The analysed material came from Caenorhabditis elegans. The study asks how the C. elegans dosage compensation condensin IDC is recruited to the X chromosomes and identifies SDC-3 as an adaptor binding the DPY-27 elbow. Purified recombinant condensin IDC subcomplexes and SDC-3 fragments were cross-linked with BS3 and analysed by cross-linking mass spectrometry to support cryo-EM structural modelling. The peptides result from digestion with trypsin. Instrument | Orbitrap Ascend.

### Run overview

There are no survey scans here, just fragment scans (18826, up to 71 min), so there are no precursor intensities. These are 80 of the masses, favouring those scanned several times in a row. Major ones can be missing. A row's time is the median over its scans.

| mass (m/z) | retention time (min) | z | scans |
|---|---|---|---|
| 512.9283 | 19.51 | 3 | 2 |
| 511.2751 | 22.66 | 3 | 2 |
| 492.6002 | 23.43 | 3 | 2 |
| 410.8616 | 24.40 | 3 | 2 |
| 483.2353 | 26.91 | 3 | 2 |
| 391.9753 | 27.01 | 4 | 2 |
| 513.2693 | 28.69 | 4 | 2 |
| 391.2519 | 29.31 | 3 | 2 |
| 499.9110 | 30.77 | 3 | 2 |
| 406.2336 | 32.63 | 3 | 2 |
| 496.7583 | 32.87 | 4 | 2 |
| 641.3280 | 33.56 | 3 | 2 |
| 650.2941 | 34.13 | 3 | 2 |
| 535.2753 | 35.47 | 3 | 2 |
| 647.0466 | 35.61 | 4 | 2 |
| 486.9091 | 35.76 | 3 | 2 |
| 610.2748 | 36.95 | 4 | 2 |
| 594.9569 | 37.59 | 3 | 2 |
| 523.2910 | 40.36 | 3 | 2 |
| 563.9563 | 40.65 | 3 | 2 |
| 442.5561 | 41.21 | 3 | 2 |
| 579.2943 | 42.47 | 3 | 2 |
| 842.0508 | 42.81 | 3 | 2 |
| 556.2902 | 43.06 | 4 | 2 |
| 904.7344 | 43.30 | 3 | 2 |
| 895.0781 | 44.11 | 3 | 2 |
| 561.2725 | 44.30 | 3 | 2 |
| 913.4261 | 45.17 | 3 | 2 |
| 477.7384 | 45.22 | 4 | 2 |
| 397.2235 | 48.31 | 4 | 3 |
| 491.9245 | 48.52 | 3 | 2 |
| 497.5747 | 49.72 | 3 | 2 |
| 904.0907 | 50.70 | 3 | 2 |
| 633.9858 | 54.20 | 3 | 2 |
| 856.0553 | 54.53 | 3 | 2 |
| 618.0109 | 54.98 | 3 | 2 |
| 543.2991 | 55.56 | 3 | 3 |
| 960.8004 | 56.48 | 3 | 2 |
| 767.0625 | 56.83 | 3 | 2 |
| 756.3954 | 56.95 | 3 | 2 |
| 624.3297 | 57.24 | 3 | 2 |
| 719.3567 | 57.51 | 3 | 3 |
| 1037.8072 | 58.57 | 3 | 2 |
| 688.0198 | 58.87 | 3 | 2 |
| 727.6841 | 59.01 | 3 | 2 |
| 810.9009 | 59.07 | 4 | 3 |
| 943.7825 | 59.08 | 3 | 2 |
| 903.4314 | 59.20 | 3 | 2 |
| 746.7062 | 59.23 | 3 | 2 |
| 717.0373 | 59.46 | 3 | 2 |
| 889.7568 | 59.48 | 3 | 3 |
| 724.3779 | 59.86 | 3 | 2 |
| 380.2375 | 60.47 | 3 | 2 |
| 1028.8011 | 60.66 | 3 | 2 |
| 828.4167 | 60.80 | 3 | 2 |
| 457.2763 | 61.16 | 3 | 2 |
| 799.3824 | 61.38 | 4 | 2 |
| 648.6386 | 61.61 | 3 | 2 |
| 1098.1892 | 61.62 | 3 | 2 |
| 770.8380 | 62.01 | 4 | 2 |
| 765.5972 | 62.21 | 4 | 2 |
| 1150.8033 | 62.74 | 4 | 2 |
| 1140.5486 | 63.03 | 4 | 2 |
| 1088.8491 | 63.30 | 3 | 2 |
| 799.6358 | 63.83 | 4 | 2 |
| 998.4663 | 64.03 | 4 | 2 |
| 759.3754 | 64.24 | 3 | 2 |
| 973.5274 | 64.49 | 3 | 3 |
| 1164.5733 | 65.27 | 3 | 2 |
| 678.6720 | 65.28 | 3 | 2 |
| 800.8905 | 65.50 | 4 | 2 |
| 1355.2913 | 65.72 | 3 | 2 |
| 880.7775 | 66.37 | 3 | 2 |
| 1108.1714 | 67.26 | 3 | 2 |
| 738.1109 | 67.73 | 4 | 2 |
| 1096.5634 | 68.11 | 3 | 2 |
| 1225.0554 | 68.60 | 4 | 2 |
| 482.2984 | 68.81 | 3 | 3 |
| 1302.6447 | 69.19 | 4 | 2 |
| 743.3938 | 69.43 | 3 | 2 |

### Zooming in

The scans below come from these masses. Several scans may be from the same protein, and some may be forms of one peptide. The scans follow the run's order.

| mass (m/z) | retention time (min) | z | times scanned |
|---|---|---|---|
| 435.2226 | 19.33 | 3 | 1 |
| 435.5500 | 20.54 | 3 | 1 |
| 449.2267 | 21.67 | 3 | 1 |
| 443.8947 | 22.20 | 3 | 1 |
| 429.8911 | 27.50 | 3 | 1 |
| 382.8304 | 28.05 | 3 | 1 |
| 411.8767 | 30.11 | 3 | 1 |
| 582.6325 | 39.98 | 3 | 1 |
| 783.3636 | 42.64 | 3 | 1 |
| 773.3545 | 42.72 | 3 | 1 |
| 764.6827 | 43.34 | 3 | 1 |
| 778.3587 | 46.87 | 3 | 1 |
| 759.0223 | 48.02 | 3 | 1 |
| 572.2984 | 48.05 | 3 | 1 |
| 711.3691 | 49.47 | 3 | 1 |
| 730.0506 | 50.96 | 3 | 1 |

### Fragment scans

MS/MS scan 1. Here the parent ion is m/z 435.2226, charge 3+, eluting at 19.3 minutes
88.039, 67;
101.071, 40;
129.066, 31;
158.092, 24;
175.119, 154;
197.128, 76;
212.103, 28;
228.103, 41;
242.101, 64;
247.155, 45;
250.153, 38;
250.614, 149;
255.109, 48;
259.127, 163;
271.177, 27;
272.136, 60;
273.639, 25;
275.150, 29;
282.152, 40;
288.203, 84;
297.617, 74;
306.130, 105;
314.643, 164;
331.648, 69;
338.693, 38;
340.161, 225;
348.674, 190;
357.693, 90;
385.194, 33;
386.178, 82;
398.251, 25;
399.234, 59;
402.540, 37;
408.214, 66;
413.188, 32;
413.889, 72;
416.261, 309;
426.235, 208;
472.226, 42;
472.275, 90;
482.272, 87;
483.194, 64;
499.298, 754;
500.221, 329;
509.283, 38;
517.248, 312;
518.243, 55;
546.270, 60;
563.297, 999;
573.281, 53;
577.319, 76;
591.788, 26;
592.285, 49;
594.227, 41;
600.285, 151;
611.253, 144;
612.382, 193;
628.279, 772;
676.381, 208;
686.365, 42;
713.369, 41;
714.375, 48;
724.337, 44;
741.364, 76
Fragment matches:
175.119 y1
288.203 y2
416.261 y3
563.297 y4
282.152 y4²⁺
676.381 y5
338.693 y5²⁺
272.136 b2
386.178 b3
500.221 b4
250.614 b4²⁺
628.279 b5
314.643 b5²⁺
741.364 b6
158.092 y1-NH3
271.177 y2-NH3
398.251 y3-H2O
399.234 y3-NH3
499.298 y4-CH4SO
546.270 y4-NH3
250.153 y4-CH4SO²⁺
273.639 y4-NH3²⁺
612.382 y5-CH4SO
255.109 b2-NH3
483.194 b4-NH3
242.101 b4-NH3²⁺
611.253 b5-NH3
306.130 b5-NH3²⁺
724.337 b6-NH3
88.039 a1
472.226 a4
600.285 a5
713.369 a6
413.889 precursor-CH4SO³⁺
385.194 RNN internal
517.248 QIM[Oxidation]Q internal
101.071 Imm-Q
Proposed peptide: DRNNQIM[Oxidation]QLR
ID confidence: 99%
Protein: Condensin complex subunit 1 (dpy-28, Q9U2M1)

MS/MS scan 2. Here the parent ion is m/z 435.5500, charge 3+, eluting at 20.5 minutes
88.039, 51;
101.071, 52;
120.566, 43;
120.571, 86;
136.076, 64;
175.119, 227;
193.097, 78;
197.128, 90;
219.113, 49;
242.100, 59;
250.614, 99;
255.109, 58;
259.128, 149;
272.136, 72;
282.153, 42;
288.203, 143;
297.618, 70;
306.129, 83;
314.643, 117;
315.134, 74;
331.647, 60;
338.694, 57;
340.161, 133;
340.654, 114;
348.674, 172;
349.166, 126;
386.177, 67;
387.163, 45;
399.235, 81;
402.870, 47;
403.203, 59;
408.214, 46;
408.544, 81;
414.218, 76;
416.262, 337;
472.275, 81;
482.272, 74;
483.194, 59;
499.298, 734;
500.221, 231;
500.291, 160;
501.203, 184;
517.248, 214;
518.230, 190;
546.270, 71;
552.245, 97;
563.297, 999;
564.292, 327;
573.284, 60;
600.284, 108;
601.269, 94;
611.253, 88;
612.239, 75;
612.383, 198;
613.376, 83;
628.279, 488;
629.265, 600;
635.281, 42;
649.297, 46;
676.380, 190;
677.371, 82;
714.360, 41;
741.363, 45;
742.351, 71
Relative to scan 1, the neutral mass is about 0.98 Da heavier. Recurring here: that scan's b4²⁺, y1, y2, y3, y4, y4²⁺, y5 and y5²⁺. Moved by the same mass, divided by the ion's charge: that scan's b5 to 629.265, b5²⁺ to 315.134, b6 to 742.351.
Fragment matches:
175.119 y1
288.203 y2
416.262 y3
563.297 y4
282.153 y4²⁺
676.380 y5
338.694 y5²⁺
272.136 b2
386.177 b3
500.221 b4
250.614 b4²⁺
629.265 b5
315.134 b5²⁺
742.351 b6
399.235 y3-NH3
499.298 y4-CH4SO
546.270 y4-NH3
612.383 y5-CH4SO
255.109 b2-NH3
483.194 b4-NH3
242.100 b4-NH3²⁺
611.253 b5-H2O
612.239 b5-NH3
306.129 b5-H2O²⁺
88.039 a1
601.269 a5
414.218 precursor-CH4SO³⁺
518.230 Q[Deamidated]IM[Oxidation]Q internal
101.071 Imm-Q
Proposed peptide: DRNNQ[Deamidated]IM[Oxidation]QLR
ID confidence: 75%
Alternatives: DRN[Deamidated]NQIM[Oxidation]QLR [5%]; something else [20%]
Too few site-determining ions to place the modification firmly.
Protein: Condensin complex subunit 1 (dpy-28, Q9U2M1)

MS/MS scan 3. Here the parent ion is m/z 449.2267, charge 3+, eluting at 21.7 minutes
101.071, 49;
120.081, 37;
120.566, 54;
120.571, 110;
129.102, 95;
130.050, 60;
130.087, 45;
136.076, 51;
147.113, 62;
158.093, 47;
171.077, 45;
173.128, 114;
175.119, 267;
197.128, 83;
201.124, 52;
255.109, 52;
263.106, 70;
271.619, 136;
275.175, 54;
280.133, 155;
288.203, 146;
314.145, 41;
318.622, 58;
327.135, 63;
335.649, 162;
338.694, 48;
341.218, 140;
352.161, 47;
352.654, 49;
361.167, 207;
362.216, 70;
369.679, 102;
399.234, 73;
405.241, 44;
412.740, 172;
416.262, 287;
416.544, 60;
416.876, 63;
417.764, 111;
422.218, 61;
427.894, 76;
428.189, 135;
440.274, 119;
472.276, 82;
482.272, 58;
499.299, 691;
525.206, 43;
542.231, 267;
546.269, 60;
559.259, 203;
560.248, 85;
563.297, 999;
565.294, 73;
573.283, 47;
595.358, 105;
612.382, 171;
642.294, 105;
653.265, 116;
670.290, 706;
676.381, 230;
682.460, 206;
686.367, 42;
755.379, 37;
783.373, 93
Against scan 1, this peptide measures about 42.01 Da heavier. The peaks in common include scan 1's y1, y2, y3, y4, y5 and y5²⁺. Moved by the same mass, divided by the ion's charge: scan 1's b2 to 314.145, b3 to 428.189, b4 to 542.231, b4²⁺ to 271.619, b5 to 670.290.
Fragment matches:
175.119 y1
288.203 y2
416.262 y3
563.297 y4
676.381 y5
338.694 y5²⁺
314.145 b2
428.189 b3
542.231 b4
271.619 b4²⁺
670.290 b5
335.649 b5²⁺
783.373 b6
158.093 y1-NH3
399.234 y3-NH3
499.299 y4-CH4SO
546.269 y4-NH3
612.382 y5-CH4SO
525.206 b4-NH3
263.106 b4-NH3²⁺
653.265 b5-NH3
327.135 b5-NH3²⁺
130.050 a1
642.294 a5
755.379 a6
427.894 precursor-CH4SO³⁺
101.071 Imm-Q
Proposed peptide: [Acetyl]-DRNNQIM[Oxidation]QLR
ID confidence: 85%
Alternatives: something else [15%]
Protein: Condensin complex subunit 1 (dpy-28, Q9U2M1)

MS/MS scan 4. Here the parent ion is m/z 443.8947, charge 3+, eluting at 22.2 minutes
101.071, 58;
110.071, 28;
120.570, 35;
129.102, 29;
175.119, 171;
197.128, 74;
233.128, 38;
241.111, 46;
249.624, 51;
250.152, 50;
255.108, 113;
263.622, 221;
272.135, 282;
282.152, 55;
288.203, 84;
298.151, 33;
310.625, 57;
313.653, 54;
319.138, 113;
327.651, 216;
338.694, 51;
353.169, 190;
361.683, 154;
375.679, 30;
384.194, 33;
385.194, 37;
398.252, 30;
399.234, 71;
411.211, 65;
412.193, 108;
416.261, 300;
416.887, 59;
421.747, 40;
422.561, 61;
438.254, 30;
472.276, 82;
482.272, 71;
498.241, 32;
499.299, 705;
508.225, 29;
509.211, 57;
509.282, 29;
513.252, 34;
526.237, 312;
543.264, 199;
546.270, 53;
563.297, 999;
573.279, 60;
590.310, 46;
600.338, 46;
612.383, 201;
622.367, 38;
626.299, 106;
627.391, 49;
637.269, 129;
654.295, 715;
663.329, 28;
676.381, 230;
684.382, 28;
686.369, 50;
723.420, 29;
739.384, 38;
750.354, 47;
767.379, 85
Compared with scan 1, the neutral mass is about 26.02 Da heavier. Shared peaks include that scan's y1, y2, y3, y4, y4²⁺, y5 and y5²⁺. Shifted by that mass, divided by the ion's charge: scan 1's b2 to 298.151, b3 to 412.193, b4 to 526.237, b4²⁺ to 263.622, b5 to 654.295.
Fragment matches:
175.119 y1
288.203 y2
416.261 y3
563.297 y4
282.152 y4²⁺
676.381 y5
338.694 y5²⁺
298.151 b2
412.193 b3
526.237 b4
263.622 b4²⁺
654.295 b5
327.651 b5²⁺
767.379 b6
384.194 b6²⁺
398.252 y3-H2O
399.234 y3-NH3
499.299 y4-CH4SO
546.270 y4-NH3
250.152 y4-CH4SO²⁺
612.383 y5-CH4SO
508.225 b4-H2O
509.211 b4-NH3
255.108 b4-NH3²⁺
637.269 b5-NH3
319.138 b5-NH3²⁺
750.354 b6-NH3
375.679 b6-NH3²⁺
498.241 a4
626.299 a5
739.384 a6
422.561 precursor-CH4SO³⁺
385.194 RNN internal
513.252 RNNQ internal
101.071 Imm-Q
Proposed peptide: [Delta:H(2)C(2)]-DRNNQIM[Oxidation]QLR
ID confidence: 65%
Alternatives: something else [35%]
Protein: Condensin complex subunit 1 (dpy-28, Q9U2M1), if the peptide is right

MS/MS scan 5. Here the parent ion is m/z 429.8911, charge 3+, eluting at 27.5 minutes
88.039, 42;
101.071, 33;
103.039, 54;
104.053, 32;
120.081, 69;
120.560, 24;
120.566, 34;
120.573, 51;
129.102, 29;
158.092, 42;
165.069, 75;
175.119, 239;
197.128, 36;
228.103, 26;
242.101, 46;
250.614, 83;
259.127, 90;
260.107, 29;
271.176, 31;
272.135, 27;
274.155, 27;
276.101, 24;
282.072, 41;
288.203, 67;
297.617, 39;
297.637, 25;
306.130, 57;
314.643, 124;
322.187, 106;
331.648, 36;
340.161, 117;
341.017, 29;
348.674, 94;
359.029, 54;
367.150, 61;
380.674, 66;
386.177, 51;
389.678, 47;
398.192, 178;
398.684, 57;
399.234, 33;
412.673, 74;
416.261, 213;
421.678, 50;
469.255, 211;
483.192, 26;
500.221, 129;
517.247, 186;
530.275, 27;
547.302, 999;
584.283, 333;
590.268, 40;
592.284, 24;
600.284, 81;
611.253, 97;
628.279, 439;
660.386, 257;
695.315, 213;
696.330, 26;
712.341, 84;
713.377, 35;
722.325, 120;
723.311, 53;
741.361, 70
Relative to scan 1, the neutral mass is about 15.99 Da lighter. Shared peaks include scan 1's b4, b4²⁺, b5, b5²⁺, b6, y1, y2 and y3. Moved by the same mass, divided by the ion's charge: scan 1's y4 to 547.302, y4²⁺ to 274.155, y5 to 660.386.
Fragment matches:
175.119 y1
288.203 y2
416.261 y3
547.302 y4
274.155 y4²⁺
660.386 y5
272.135 b2
386.177 b3
500.221 b4
250.614 b4²⁺
628.279 b5
314.643 b5²⁺
741.361 b6
158.092 y1-NH3
271.176 y2-NH3
399.234 y3-NH3
530.275 y4-NH3
322.187 y5-NH3²⁺
483.192 b4-NH3
242.101 b4-NH3²⁺
611.253 b5-NH3
306.130 b5-NH3²⁺
88.039 a1
600.284 a5
260.107 MQ internal
101.071 Imm-Q
104.053 Imm-M
Proposed peptide: DRNNQIMQLR
ID confidence: 99%
Protein: Condensin complex subunit 1 (dpy-28, Q9U2M1)

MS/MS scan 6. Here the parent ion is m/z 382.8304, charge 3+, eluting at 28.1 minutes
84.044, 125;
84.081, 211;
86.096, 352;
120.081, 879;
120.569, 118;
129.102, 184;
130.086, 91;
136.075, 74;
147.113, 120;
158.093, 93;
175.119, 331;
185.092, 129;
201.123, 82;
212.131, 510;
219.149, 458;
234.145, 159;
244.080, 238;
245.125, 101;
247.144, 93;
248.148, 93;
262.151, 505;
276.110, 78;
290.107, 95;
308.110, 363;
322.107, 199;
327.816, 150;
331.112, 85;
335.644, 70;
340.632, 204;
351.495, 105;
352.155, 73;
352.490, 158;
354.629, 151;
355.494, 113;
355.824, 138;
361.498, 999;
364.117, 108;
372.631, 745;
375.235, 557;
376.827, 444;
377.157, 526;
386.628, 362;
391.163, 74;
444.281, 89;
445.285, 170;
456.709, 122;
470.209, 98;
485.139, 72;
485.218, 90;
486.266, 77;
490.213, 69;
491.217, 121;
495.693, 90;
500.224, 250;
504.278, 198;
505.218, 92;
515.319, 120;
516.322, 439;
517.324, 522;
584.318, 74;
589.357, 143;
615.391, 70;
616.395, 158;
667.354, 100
Fragment matches:
175.119 y1
262.151 y2
375.235 y3
504.278 y4
456.709 y7²⁺
500.224 y8²⁺
158.093 y1-NH3
245.125 y2-NH3
486.266 y4-H2O
391.163 y6-H2O²⁺
491.217 y8-H2O²⁺
361.498 precursor-CH4SO³⁺
376.827 precursor-H2O³⁺
377.157 precursor-NH3³⁺
84.044 Imm-E-H2O
86.096 Imm-L/I
Proposed peptide: M[Oxidation]SIEQELSR and a calcium ion in place of two protons (+37.947 Da), position not fixed by the fragments
ID confidence: 90%
Protein: Condensin complex subunit 1 (dpy-28, Q9U2M1)

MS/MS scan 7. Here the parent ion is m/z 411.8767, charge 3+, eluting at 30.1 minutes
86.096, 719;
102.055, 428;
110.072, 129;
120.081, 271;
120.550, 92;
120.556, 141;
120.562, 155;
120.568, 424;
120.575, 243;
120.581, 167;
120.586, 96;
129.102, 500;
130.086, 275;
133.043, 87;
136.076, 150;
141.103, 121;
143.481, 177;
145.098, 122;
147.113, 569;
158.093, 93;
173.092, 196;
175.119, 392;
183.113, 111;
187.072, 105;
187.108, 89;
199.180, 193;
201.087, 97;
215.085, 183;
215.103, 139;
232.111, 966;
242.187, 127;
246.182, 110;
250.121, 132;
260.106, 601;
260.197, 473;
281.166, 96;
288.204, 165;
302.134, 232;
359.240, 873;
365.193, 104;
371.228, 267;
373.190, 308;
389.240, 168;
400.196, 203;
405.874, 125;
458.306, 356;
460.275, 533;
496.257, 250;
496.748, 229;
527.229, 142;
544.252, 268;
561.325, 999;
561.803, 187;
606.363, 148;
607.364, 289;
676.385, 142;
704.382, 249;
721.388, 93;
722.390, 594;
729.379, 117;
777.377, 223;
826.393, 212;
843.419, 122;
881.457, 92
Fragment matches:
147.113 y1
260.197 y2
389.240 y3
460.275 y4
561.325 y5
281.166 y5²⁺
260.106 b2
373.190 b3
544.252 b5
129.102 y1-H2O
130.086 y1-NH3
242.187 y2-H2O
371.228 y3-H2O
729.379 y7-H2O
365.193 y7-H2O²⁺
843.419 y8-H2O
527.229 b5-NH3
133.043 a1
232.111 a2
405.874 precursor-H2O³⁺
145.098 TA-CO internal
173.092 TA internal
187.072 GE internal
201.087 AE internal
302.134 ETA internal
86.096 Imm-L/I
102.055 Imm-E
Proposed peptide: C[Carbamidomethyl]VLNGETAEIK
ID confidence: 99%
Protein: Condensin complex subunit 1 (dpy-28, Q9U2M1)

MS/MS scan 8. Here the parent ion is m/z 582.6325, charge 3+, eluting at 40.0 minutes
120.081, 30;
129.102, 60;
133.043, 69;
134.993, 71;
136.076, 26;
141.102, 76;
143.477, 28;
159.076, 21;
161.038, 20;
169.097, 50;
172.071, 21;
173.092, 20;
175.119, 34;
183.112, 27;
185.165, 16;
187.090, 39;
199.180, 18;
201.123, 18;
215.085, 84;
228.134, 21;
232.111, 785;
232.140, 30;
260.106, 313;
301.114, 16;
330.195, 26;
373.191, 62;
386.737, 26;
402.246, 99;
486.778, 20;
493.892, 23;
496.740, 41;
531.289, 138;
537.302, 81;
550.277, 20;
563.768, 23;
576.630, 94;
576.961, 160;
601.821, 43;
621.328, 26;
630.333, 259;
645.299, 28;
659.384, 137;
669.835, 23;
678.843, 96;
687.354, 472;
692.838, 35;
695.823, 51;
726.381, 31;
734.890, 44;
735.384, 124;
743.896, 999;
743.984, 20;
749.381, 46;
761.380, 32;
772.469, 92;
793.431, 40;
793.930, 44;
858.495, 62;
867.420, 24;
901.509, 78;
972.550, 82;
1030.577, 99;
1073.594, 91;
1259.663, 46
Fragment matches: nothing assigned
Proposed peptide: no peptide assigned

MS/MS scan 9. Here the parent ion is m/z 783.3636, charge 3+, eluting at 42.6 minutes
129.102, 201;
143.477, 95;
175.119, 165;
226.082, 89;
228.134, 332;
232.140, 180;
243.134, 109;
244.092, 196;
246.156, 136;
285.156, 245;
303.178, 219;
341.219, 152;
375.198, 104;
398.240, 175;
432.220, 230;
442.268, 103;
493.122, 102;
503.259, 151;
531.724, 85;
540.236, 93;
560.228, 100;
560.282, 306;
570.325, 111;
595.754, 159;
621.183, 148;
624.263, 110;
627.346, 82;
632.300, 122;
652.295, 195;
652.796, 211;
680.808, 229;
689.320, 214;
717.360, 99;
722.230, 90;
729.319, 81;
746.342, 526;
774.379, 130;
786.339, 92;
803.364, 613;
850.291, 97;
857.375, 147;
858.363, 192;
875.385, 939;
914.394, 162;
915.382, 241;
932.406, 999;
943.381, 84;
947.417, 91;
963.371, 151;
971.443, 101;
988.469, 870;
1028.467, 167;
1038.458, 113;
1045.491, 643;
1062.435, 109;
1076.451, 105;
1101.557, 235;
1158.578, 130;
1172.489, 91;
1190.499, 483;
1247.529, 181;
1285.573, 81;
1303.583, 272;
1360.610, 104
Fragment matches: nothing assigned
Proposed peptide: none found

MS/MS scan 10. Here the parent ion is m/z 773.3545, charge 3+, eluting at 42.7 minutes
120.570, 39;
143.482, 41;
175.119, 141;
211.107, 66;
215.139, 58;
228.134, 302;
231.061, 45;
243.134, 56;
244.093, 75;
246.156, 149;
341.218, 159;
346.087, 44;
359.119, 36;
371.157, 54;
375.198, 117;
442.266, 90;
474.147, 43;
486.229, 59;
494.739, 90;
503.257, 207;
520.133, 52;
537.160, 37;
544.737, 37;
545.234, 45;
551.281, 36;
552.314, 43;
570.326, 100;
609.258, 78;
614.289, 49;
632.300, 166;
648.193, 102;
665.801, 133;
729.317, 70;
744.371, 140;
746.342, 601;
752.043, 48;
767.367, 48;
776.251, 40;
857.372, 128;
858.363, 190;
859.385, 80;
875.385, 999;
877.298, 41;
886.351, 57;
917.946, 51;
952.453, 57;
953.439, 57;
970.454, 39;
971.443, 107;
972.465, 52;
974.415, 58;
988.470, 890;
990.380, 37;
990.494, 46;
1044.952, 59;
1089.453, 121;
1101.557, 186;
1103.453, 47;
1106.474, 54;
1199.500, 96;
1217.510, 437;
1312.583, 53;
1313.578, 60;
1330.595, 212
Fragment matches: nothing assigned
Proposed peptide: unidentified

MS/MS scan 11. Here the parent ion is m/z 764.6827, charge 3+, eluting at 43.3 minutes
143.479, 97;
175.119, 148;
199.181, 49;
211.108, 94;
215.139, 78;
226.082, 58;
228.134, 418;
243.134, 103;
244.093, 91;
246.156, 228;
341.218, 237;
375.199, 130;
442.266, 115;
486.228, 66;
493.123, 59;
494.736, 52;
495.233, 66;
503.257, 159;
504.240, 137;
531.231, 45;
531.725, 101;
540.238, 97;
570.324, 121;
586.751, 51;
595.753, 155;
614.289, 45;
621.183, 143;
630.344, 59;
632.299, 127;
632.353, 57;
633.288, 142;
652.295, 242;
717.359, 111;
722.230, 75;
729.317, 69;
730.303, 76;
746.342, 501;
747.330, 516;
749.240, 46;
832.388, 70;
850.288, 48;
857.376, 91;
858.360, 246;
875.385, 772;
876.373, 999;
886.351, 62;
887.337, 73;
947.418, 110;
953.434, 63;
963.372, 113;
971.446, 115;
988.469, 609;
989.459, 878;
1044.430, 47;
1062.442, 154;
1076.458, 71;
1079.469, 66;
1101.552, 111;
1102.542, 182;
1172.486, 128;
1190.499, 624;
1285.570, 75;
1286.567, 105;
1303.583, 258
Fragment matches:
175.119 y1
246.156 y2
375.199 y3
503.257 y4
632.299 y5
746.342 y6
875.385 y7
988.469 y8
494.736 y8²⁺
1101.552 y9
228.134 b2
341.218 b3
442.266 b4
570.324 b5
717.359 b6
832.388 b7
947.418 b8
1062.442 b9
1190.499 b10
1303.583 b11
486.228 y4-NH3
614.289 y5-H2O
729.317 y6-NH3
857.376 y7-H2O
858.360 y7-NH3
971.446 y8-NH3
211.108 b2-NH3
1044.430 b9-H2O
1172.486 b10-H2O
1285.570 b11-H2O
1286.567 b11-NH3
215.139 LT internal
243.134 LE internal
244.093 DQ internal
493.123 M[Oxidation]DDD internal
495.233 y8²⁺ M+1
Proposed peptide: VQLTQM[Oxidation]DDDQLLENEQEAR as its M+1 isotope
ID confidence: 70%
Alternatives: VQLTQM[Oxidation]DDDQLLEN[Deamidated]EQEAR [15%]; something else [15%]
Protein: Condensin complex subunit 1 (dpy-28, Q9U2M1)

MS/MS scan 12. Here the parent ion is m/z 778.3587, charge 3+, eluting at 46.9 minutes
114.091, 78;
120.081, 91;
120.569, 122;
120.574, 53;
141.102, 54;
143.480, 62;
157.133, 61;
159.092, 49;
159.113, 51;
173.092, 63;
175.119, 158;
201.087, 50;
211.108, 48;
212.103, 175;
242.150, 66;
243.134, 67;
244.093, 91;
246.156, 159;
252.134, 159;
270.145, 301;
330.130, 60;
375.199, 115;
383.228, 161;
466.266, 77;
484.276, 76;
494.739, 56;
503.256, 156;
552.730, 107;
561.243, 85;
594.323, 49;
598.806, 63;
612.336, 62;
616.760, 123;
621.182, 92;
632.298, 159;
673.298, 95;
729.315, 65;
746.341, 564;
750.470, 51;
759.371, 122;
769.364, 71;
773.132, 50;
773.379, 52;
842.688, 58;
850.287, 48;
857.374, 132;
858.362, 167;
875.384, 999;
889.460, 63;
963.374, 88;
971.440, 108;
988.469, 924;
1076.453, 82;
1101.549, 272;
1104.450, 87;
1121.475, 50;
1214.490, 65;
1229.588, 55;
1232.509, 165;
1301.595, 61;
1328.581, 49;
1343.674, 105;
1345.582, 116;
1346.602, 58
Fragment matches:
175.119 y1
246.156 y2
375.199 y3
503.256 y4
252.134 y4²⁺
632.298 y5
746.341 y6
875.384 y7
988.469 y8
494.739 y8²⁺
1101.549 y9
270.145 b2
383.228 b3
484.276 b4
612.336 b5
759.371 b6
1104.450 b9
1232.509 b10
1345.582 b11
729.315 y6-NH3
858.362 y7-NH3
971.440 y8-NH3
466.266 b4-H2O
594.323 b5-H2O
857.374 b7-NH3
1214.490 b10-H2O
114.091 a1
242.150 a2
1076.453 a9
173.092 EA-CO internal
201.087 EA internal
243.134 LE internal
244.093 DQ internal
Proposed peptide: [Acetyl]-VQLTQM[Oxidation]DDDQLLENEQEAR
ID confidence: 80%
Alternatives: something else [20%]
Protein: Condensin complex subunit 1 (dpy-28, Q9U2M1), if the peptide is right

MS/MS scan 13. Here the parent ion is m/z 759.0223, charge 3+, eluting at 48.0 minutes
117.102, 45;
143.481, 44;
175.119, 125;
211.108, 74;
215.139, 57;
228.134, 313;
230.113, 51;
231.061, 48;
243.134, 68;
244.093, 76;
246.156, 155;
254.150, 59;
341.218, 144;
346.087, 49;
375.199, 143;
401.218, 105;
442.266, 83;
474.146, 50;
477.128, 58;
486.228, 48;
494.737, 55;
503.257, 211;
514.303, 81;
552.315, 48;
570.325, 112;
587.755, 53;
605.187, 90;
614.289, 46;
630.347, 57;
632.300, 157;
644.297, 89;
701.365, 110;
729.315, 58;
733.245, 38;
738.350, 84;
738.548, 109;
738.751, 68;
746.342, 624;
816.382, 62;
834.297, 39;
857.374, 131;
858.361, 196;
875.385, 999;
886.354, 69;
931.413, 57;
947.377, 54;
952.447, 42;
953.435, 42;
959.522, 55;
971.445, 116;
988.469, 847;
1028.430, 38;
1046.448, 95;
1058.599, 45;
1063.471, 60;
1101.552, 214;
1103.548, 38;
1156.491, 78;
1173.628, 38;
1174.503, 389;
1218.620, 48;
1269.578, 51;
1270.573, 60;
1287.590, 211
Fragment matches:
175.119 y1
246.156 y2
375.199 y3
503.257 y4
632.300 y5
746.342 y6
875.385 y7
988.469 y8
494.737 y8²⁺
1101.552 y9
228.134 b2
341.218 b3
442.266 b4
570.325 b5
701.365 b6
931.413 b8
1046.448 b9
1174.503 b10
1287.590 b11
486.228 y4-NH3
614.289 y5-H2O
729.315 y6-NH3
857.374 y7-H2O
858.361 y7-NH3
971.445 y8-NH3
211.108 b2-NH3
552.315 b5-H2O
1028.430 b9-H2O
1156.491 b10-H2O
1269.578 b11-H2O
1270.573 b11-NH3
215.139 LT internal
230.113 TQ internal
231.061 DD internal
243.134 LE internal
244.093 DQ internal
346.087 DDD internal
474.146 DDDQ internal
477.128 MDDD internal
Proposed peptide: VQLTQMDDDQLLENEQEAR
ID confidence: 99%
Protein: Condensin complex subunit 1 (dpy-28, Q9U2M1)

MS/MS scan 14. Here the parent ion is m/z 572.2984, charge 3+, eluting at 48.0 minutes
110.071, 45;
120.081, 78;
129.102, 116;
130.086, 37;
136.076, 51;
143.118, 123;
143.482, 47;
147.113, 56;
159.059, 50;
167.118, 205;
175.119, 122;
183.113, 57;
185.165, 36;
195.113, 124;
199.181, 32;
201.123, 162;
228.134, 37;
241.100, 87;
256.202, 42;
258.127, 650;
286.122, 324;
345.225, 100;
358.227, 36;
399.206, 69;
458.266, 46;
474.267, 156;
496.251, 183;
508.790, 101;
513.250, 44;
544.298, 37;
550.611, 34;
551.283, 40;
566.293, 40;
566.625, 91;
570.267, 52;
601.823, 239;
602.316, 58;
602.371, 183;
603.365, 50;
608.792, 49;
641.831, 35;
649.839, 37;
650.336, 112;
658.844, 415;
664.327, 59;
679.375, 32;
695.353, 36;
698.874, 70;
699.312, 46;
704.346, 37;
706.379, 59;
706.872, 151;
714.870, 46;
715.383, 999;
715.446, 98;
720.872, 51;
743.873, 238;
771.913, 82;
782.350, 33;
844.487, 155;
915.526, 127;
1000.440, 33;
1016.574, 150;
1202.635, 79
Fragment matches:
175.119 y1
345.225 y3
474.267 y4
715.446 y6
358.227 y6²⁺
844.487 y7
915.526 y8
458.266 y8²⁺
1016.574 y9
508.790 y9²⁺
1202.635 y11
601.823 y11²⁺
658.844 y12²⁺
715.383 y13²⁺
286.122 b2
399.206 b3
513.250 b4
570.267 b5
699.312 b6
1000.440 b9
649.839 y12-H2O²⁺
650.336 y12-NH3²⁺
706.379 y13-H2O²⁺
706.872 y13-NH3²⁺
782.350 b7-H2O
159.059 a1
258.127 a2
566.293 precursor-H2O³⁺
566.625 precursor-NH3³⁺
228.134 LN internal
Proposed peptide: [Delta:H(2)C(2)]-C[Carbamidomethyl]VLNGETAEIKEGIR
ID confidence: 90%
Protein: Condensin complex subunit 1 (dpy-28, Q9U2M1)

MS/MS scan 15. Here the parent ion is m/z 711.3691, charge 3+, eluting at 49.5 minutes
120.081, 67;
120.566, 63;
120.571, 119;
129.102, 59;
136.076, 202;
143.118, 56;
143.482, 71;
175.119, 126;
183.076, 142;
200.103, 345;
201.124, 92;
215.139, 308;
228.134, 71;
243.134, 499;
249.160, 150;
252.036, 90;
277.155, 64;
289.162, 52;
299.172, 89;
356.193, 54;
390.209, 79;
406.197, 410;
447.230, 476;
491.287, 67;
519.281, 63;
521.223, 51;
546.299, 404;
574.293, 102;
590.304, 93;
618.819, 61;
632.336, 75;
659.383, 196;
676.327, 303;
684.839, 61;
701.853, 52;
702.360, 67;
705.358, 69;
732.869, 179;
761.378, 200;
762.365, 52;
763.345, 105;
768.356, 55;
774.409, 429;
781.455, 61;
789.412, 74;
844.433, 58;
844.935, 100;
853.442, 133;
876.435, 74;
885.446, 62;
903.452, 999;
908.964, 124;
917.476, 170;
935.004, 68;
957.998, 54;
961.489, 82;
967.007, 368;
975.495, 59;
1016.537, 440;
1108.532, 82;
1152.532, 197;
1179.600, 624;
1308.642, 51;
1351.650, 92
Fragment matches:
175.119 y1
632.336 y5
761.378 y6
961.489 y8
1108.532 y9
618.819 y10²⁺
1351.650 y11
676.327 y11²⁺
732.869 y12²⁺
789.412 y13²⁺
853.442 y14²⁺
917.476 y15²⁺
967.007 y16²⁺
200.103 b2
299.172 b3
781.455 b7
844.433 y14-H2O²⁺
844.935 y14-NH3²⁺
908.964 y15-NH3²⁺
935.004 y16-CH4SO²⁺
957.998 y16-H2O²⁺
183.076 b2-NH3
356.193 QVQ internal
Proposed peptide: AQVQQLIN[Deamidated]KM[Oxidation]SIEQELSR
ID confidence: 99%
Protein: Condensin complex subunit 1 (dpy-28, Q9U2M1)

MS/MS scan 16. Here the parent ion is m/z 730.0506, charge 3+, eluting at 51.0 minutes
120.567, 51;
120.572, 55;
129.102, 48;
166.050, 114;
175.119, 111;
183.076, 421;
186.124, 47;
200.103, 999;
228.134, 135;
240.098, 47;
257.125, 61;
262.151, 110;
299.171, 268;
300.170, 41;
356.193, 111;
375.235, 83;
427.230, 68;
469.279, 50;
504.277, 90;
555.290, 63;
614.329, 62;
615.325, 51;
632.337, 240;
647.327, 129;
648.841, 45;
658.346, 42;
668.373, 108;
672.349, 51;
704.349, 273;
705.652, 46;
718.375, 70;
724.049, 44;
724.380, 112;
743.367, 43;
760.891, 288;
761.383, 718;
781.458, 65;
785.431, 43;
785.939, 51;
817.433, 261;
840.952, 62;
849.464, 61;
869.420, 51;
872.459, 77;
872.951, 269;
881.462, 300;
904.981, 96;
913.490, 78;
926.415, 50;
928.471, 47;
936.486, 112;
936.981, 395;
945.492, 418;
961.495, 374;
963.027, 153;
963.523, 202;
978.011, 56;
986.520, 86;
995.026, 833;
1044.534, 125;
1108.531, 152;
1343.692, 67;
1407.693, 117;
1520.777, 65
Against scan 15, the neutral mass is about 56.04 Da heavier. The peaks in common include that scan's b2, b3, b7, y1, y5, y6, y8 and y9. Shifted by that mass, divided by the ion's charge: that scan's y11 to 1407.693, y11²⁺ to 704.349, y12²⁺ to 760.891, y13²⁺ to 817.433, y14²⁺ to 881.462.
Fragment matches:
175.119 y1
262.151 y2
375.235 y3
504.277 y4
632.337 y5
761.383 y6
961.495 y8
1108.531 y9
647.327 y10²⁺
1407.693 y11
704.349 y11²⁺
1520.777 y12
760.891 y12²⁺
817.433 y13²⁺
881.462 y14²⁺
945.492 y15²⁺
995.026 y16²⁺
200.103 b2
299.171 b3
427.230 b4
555.290 b5
668.373 b6
781.458 b7
614.329 b10²⁺
743.367 y6-H2O
1044.534 y9-CH4SO
615.325 y10-CH4SO²⁺
1343.692 y11-CH4SO
672.349 y11-CH4SO²⁺
785.431 y13-CH4SO²⁺
849.464 y14-CH4SO²⁺
872.459 y14-H2O²⁺
872.951 y14-NH3²⁺
913.490 y15-CH4SO²⁺
936.486 y15-H2O²⁺
936.981 y15-NH3²⁺
963.027 y16-CH4SO²⁺
986.520 y16-NH3²⁺
183.076 b2-NH3
648.841 b11-H2O²⁺
724.049 precursor-H2O³⁺
724.380 precursor-NH3³⁺
228.134 QV internal
257.125 QQ internal
356.193 QVQ internal
469.279 VQQL internal
785.939 y13-CH4SO²⁺ M+1
963.523 y16-CH4SO²⁺ M+1
Proposed peptide: AQVQQLINK[Carbamidomethyl]M[Oxidation]SIEQELSR
ID confidence: 90%
Protein: Condensin complex subunit 1 (dpy-28, Q9U2M1)

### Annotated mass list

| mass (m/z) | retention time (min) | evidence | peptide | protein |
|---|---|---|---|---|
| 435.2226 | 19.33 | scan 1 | DRNNQIM[Oxidation]QLR | dpy-28 |
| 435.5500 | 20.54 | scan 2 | DRNNQ[Deamidated]IM[Oxidation]QLR (site uncertain) | dpy-28 |
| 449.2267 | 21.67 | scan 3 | [Acetyl]-DRNNQIM[Oxidation]QLR | dpy-28 |
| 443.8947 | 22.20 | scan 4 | [Delta:H(2)C(2)]-DRNNQIM[Oxidation]QLR (uncertain) | dpy-28, if the peptide is right |
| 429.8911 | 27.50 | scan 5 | DRNNQIMQLR | dpy-28 |
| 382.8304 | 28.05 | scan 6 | M[Oxidation]SIEQELSR plus a calcium ion in place of two protons (+37.947 Da), site not determined | dpy-28 |
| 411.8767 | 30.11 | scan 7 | C[Carbamidomethyl]VLNGETAEIK | dpy-28 |
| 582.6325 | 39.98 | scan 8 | not assigned | - |
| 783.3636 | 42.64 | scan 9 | not assigned | - |
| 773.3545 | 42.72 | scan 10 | not assigned | - |
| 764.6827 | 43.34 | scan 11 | VQLTQM[Oxidation]DDDQLLENEQEAR as its M+1 isotope (modification uncertain) | dpy-28 |
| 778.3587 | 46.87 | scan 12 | [Acetyl]-VQLTQM[Oxidation]DDDQLLENEQEAR (uncertain) | dpy-28, if the peptide is right |
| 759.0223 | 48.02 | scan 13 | VQLTQMDDDQLLENEQEAR | dpy-28 |
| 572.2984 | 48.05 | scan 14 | [Delta:H(2)C(2)]-C[Carbamidomethyl]VLNGETAEIKEGIR | dpy-28 |
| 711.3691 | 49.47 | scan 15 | AQVQQLIN[Deamidated]KM[Oxidation]SIEQELSR | dpy-28 |
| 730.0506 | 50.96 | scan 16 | AQVQQLINK[Carbamidomethyl]M[Oxidation]SIEQELSR | dpy-28 |

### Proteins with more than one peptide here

- Scans 1, 2, 3, 5, 6, 7, 11, 13, 14, 15 and 16: 6 peptides of Condensin complex subunit 1 (dpy-28, Q9U2M1). These scans cover residues 653-699 and 707-721 of its 1499 residues. Scans 4 and 12 may belong here too.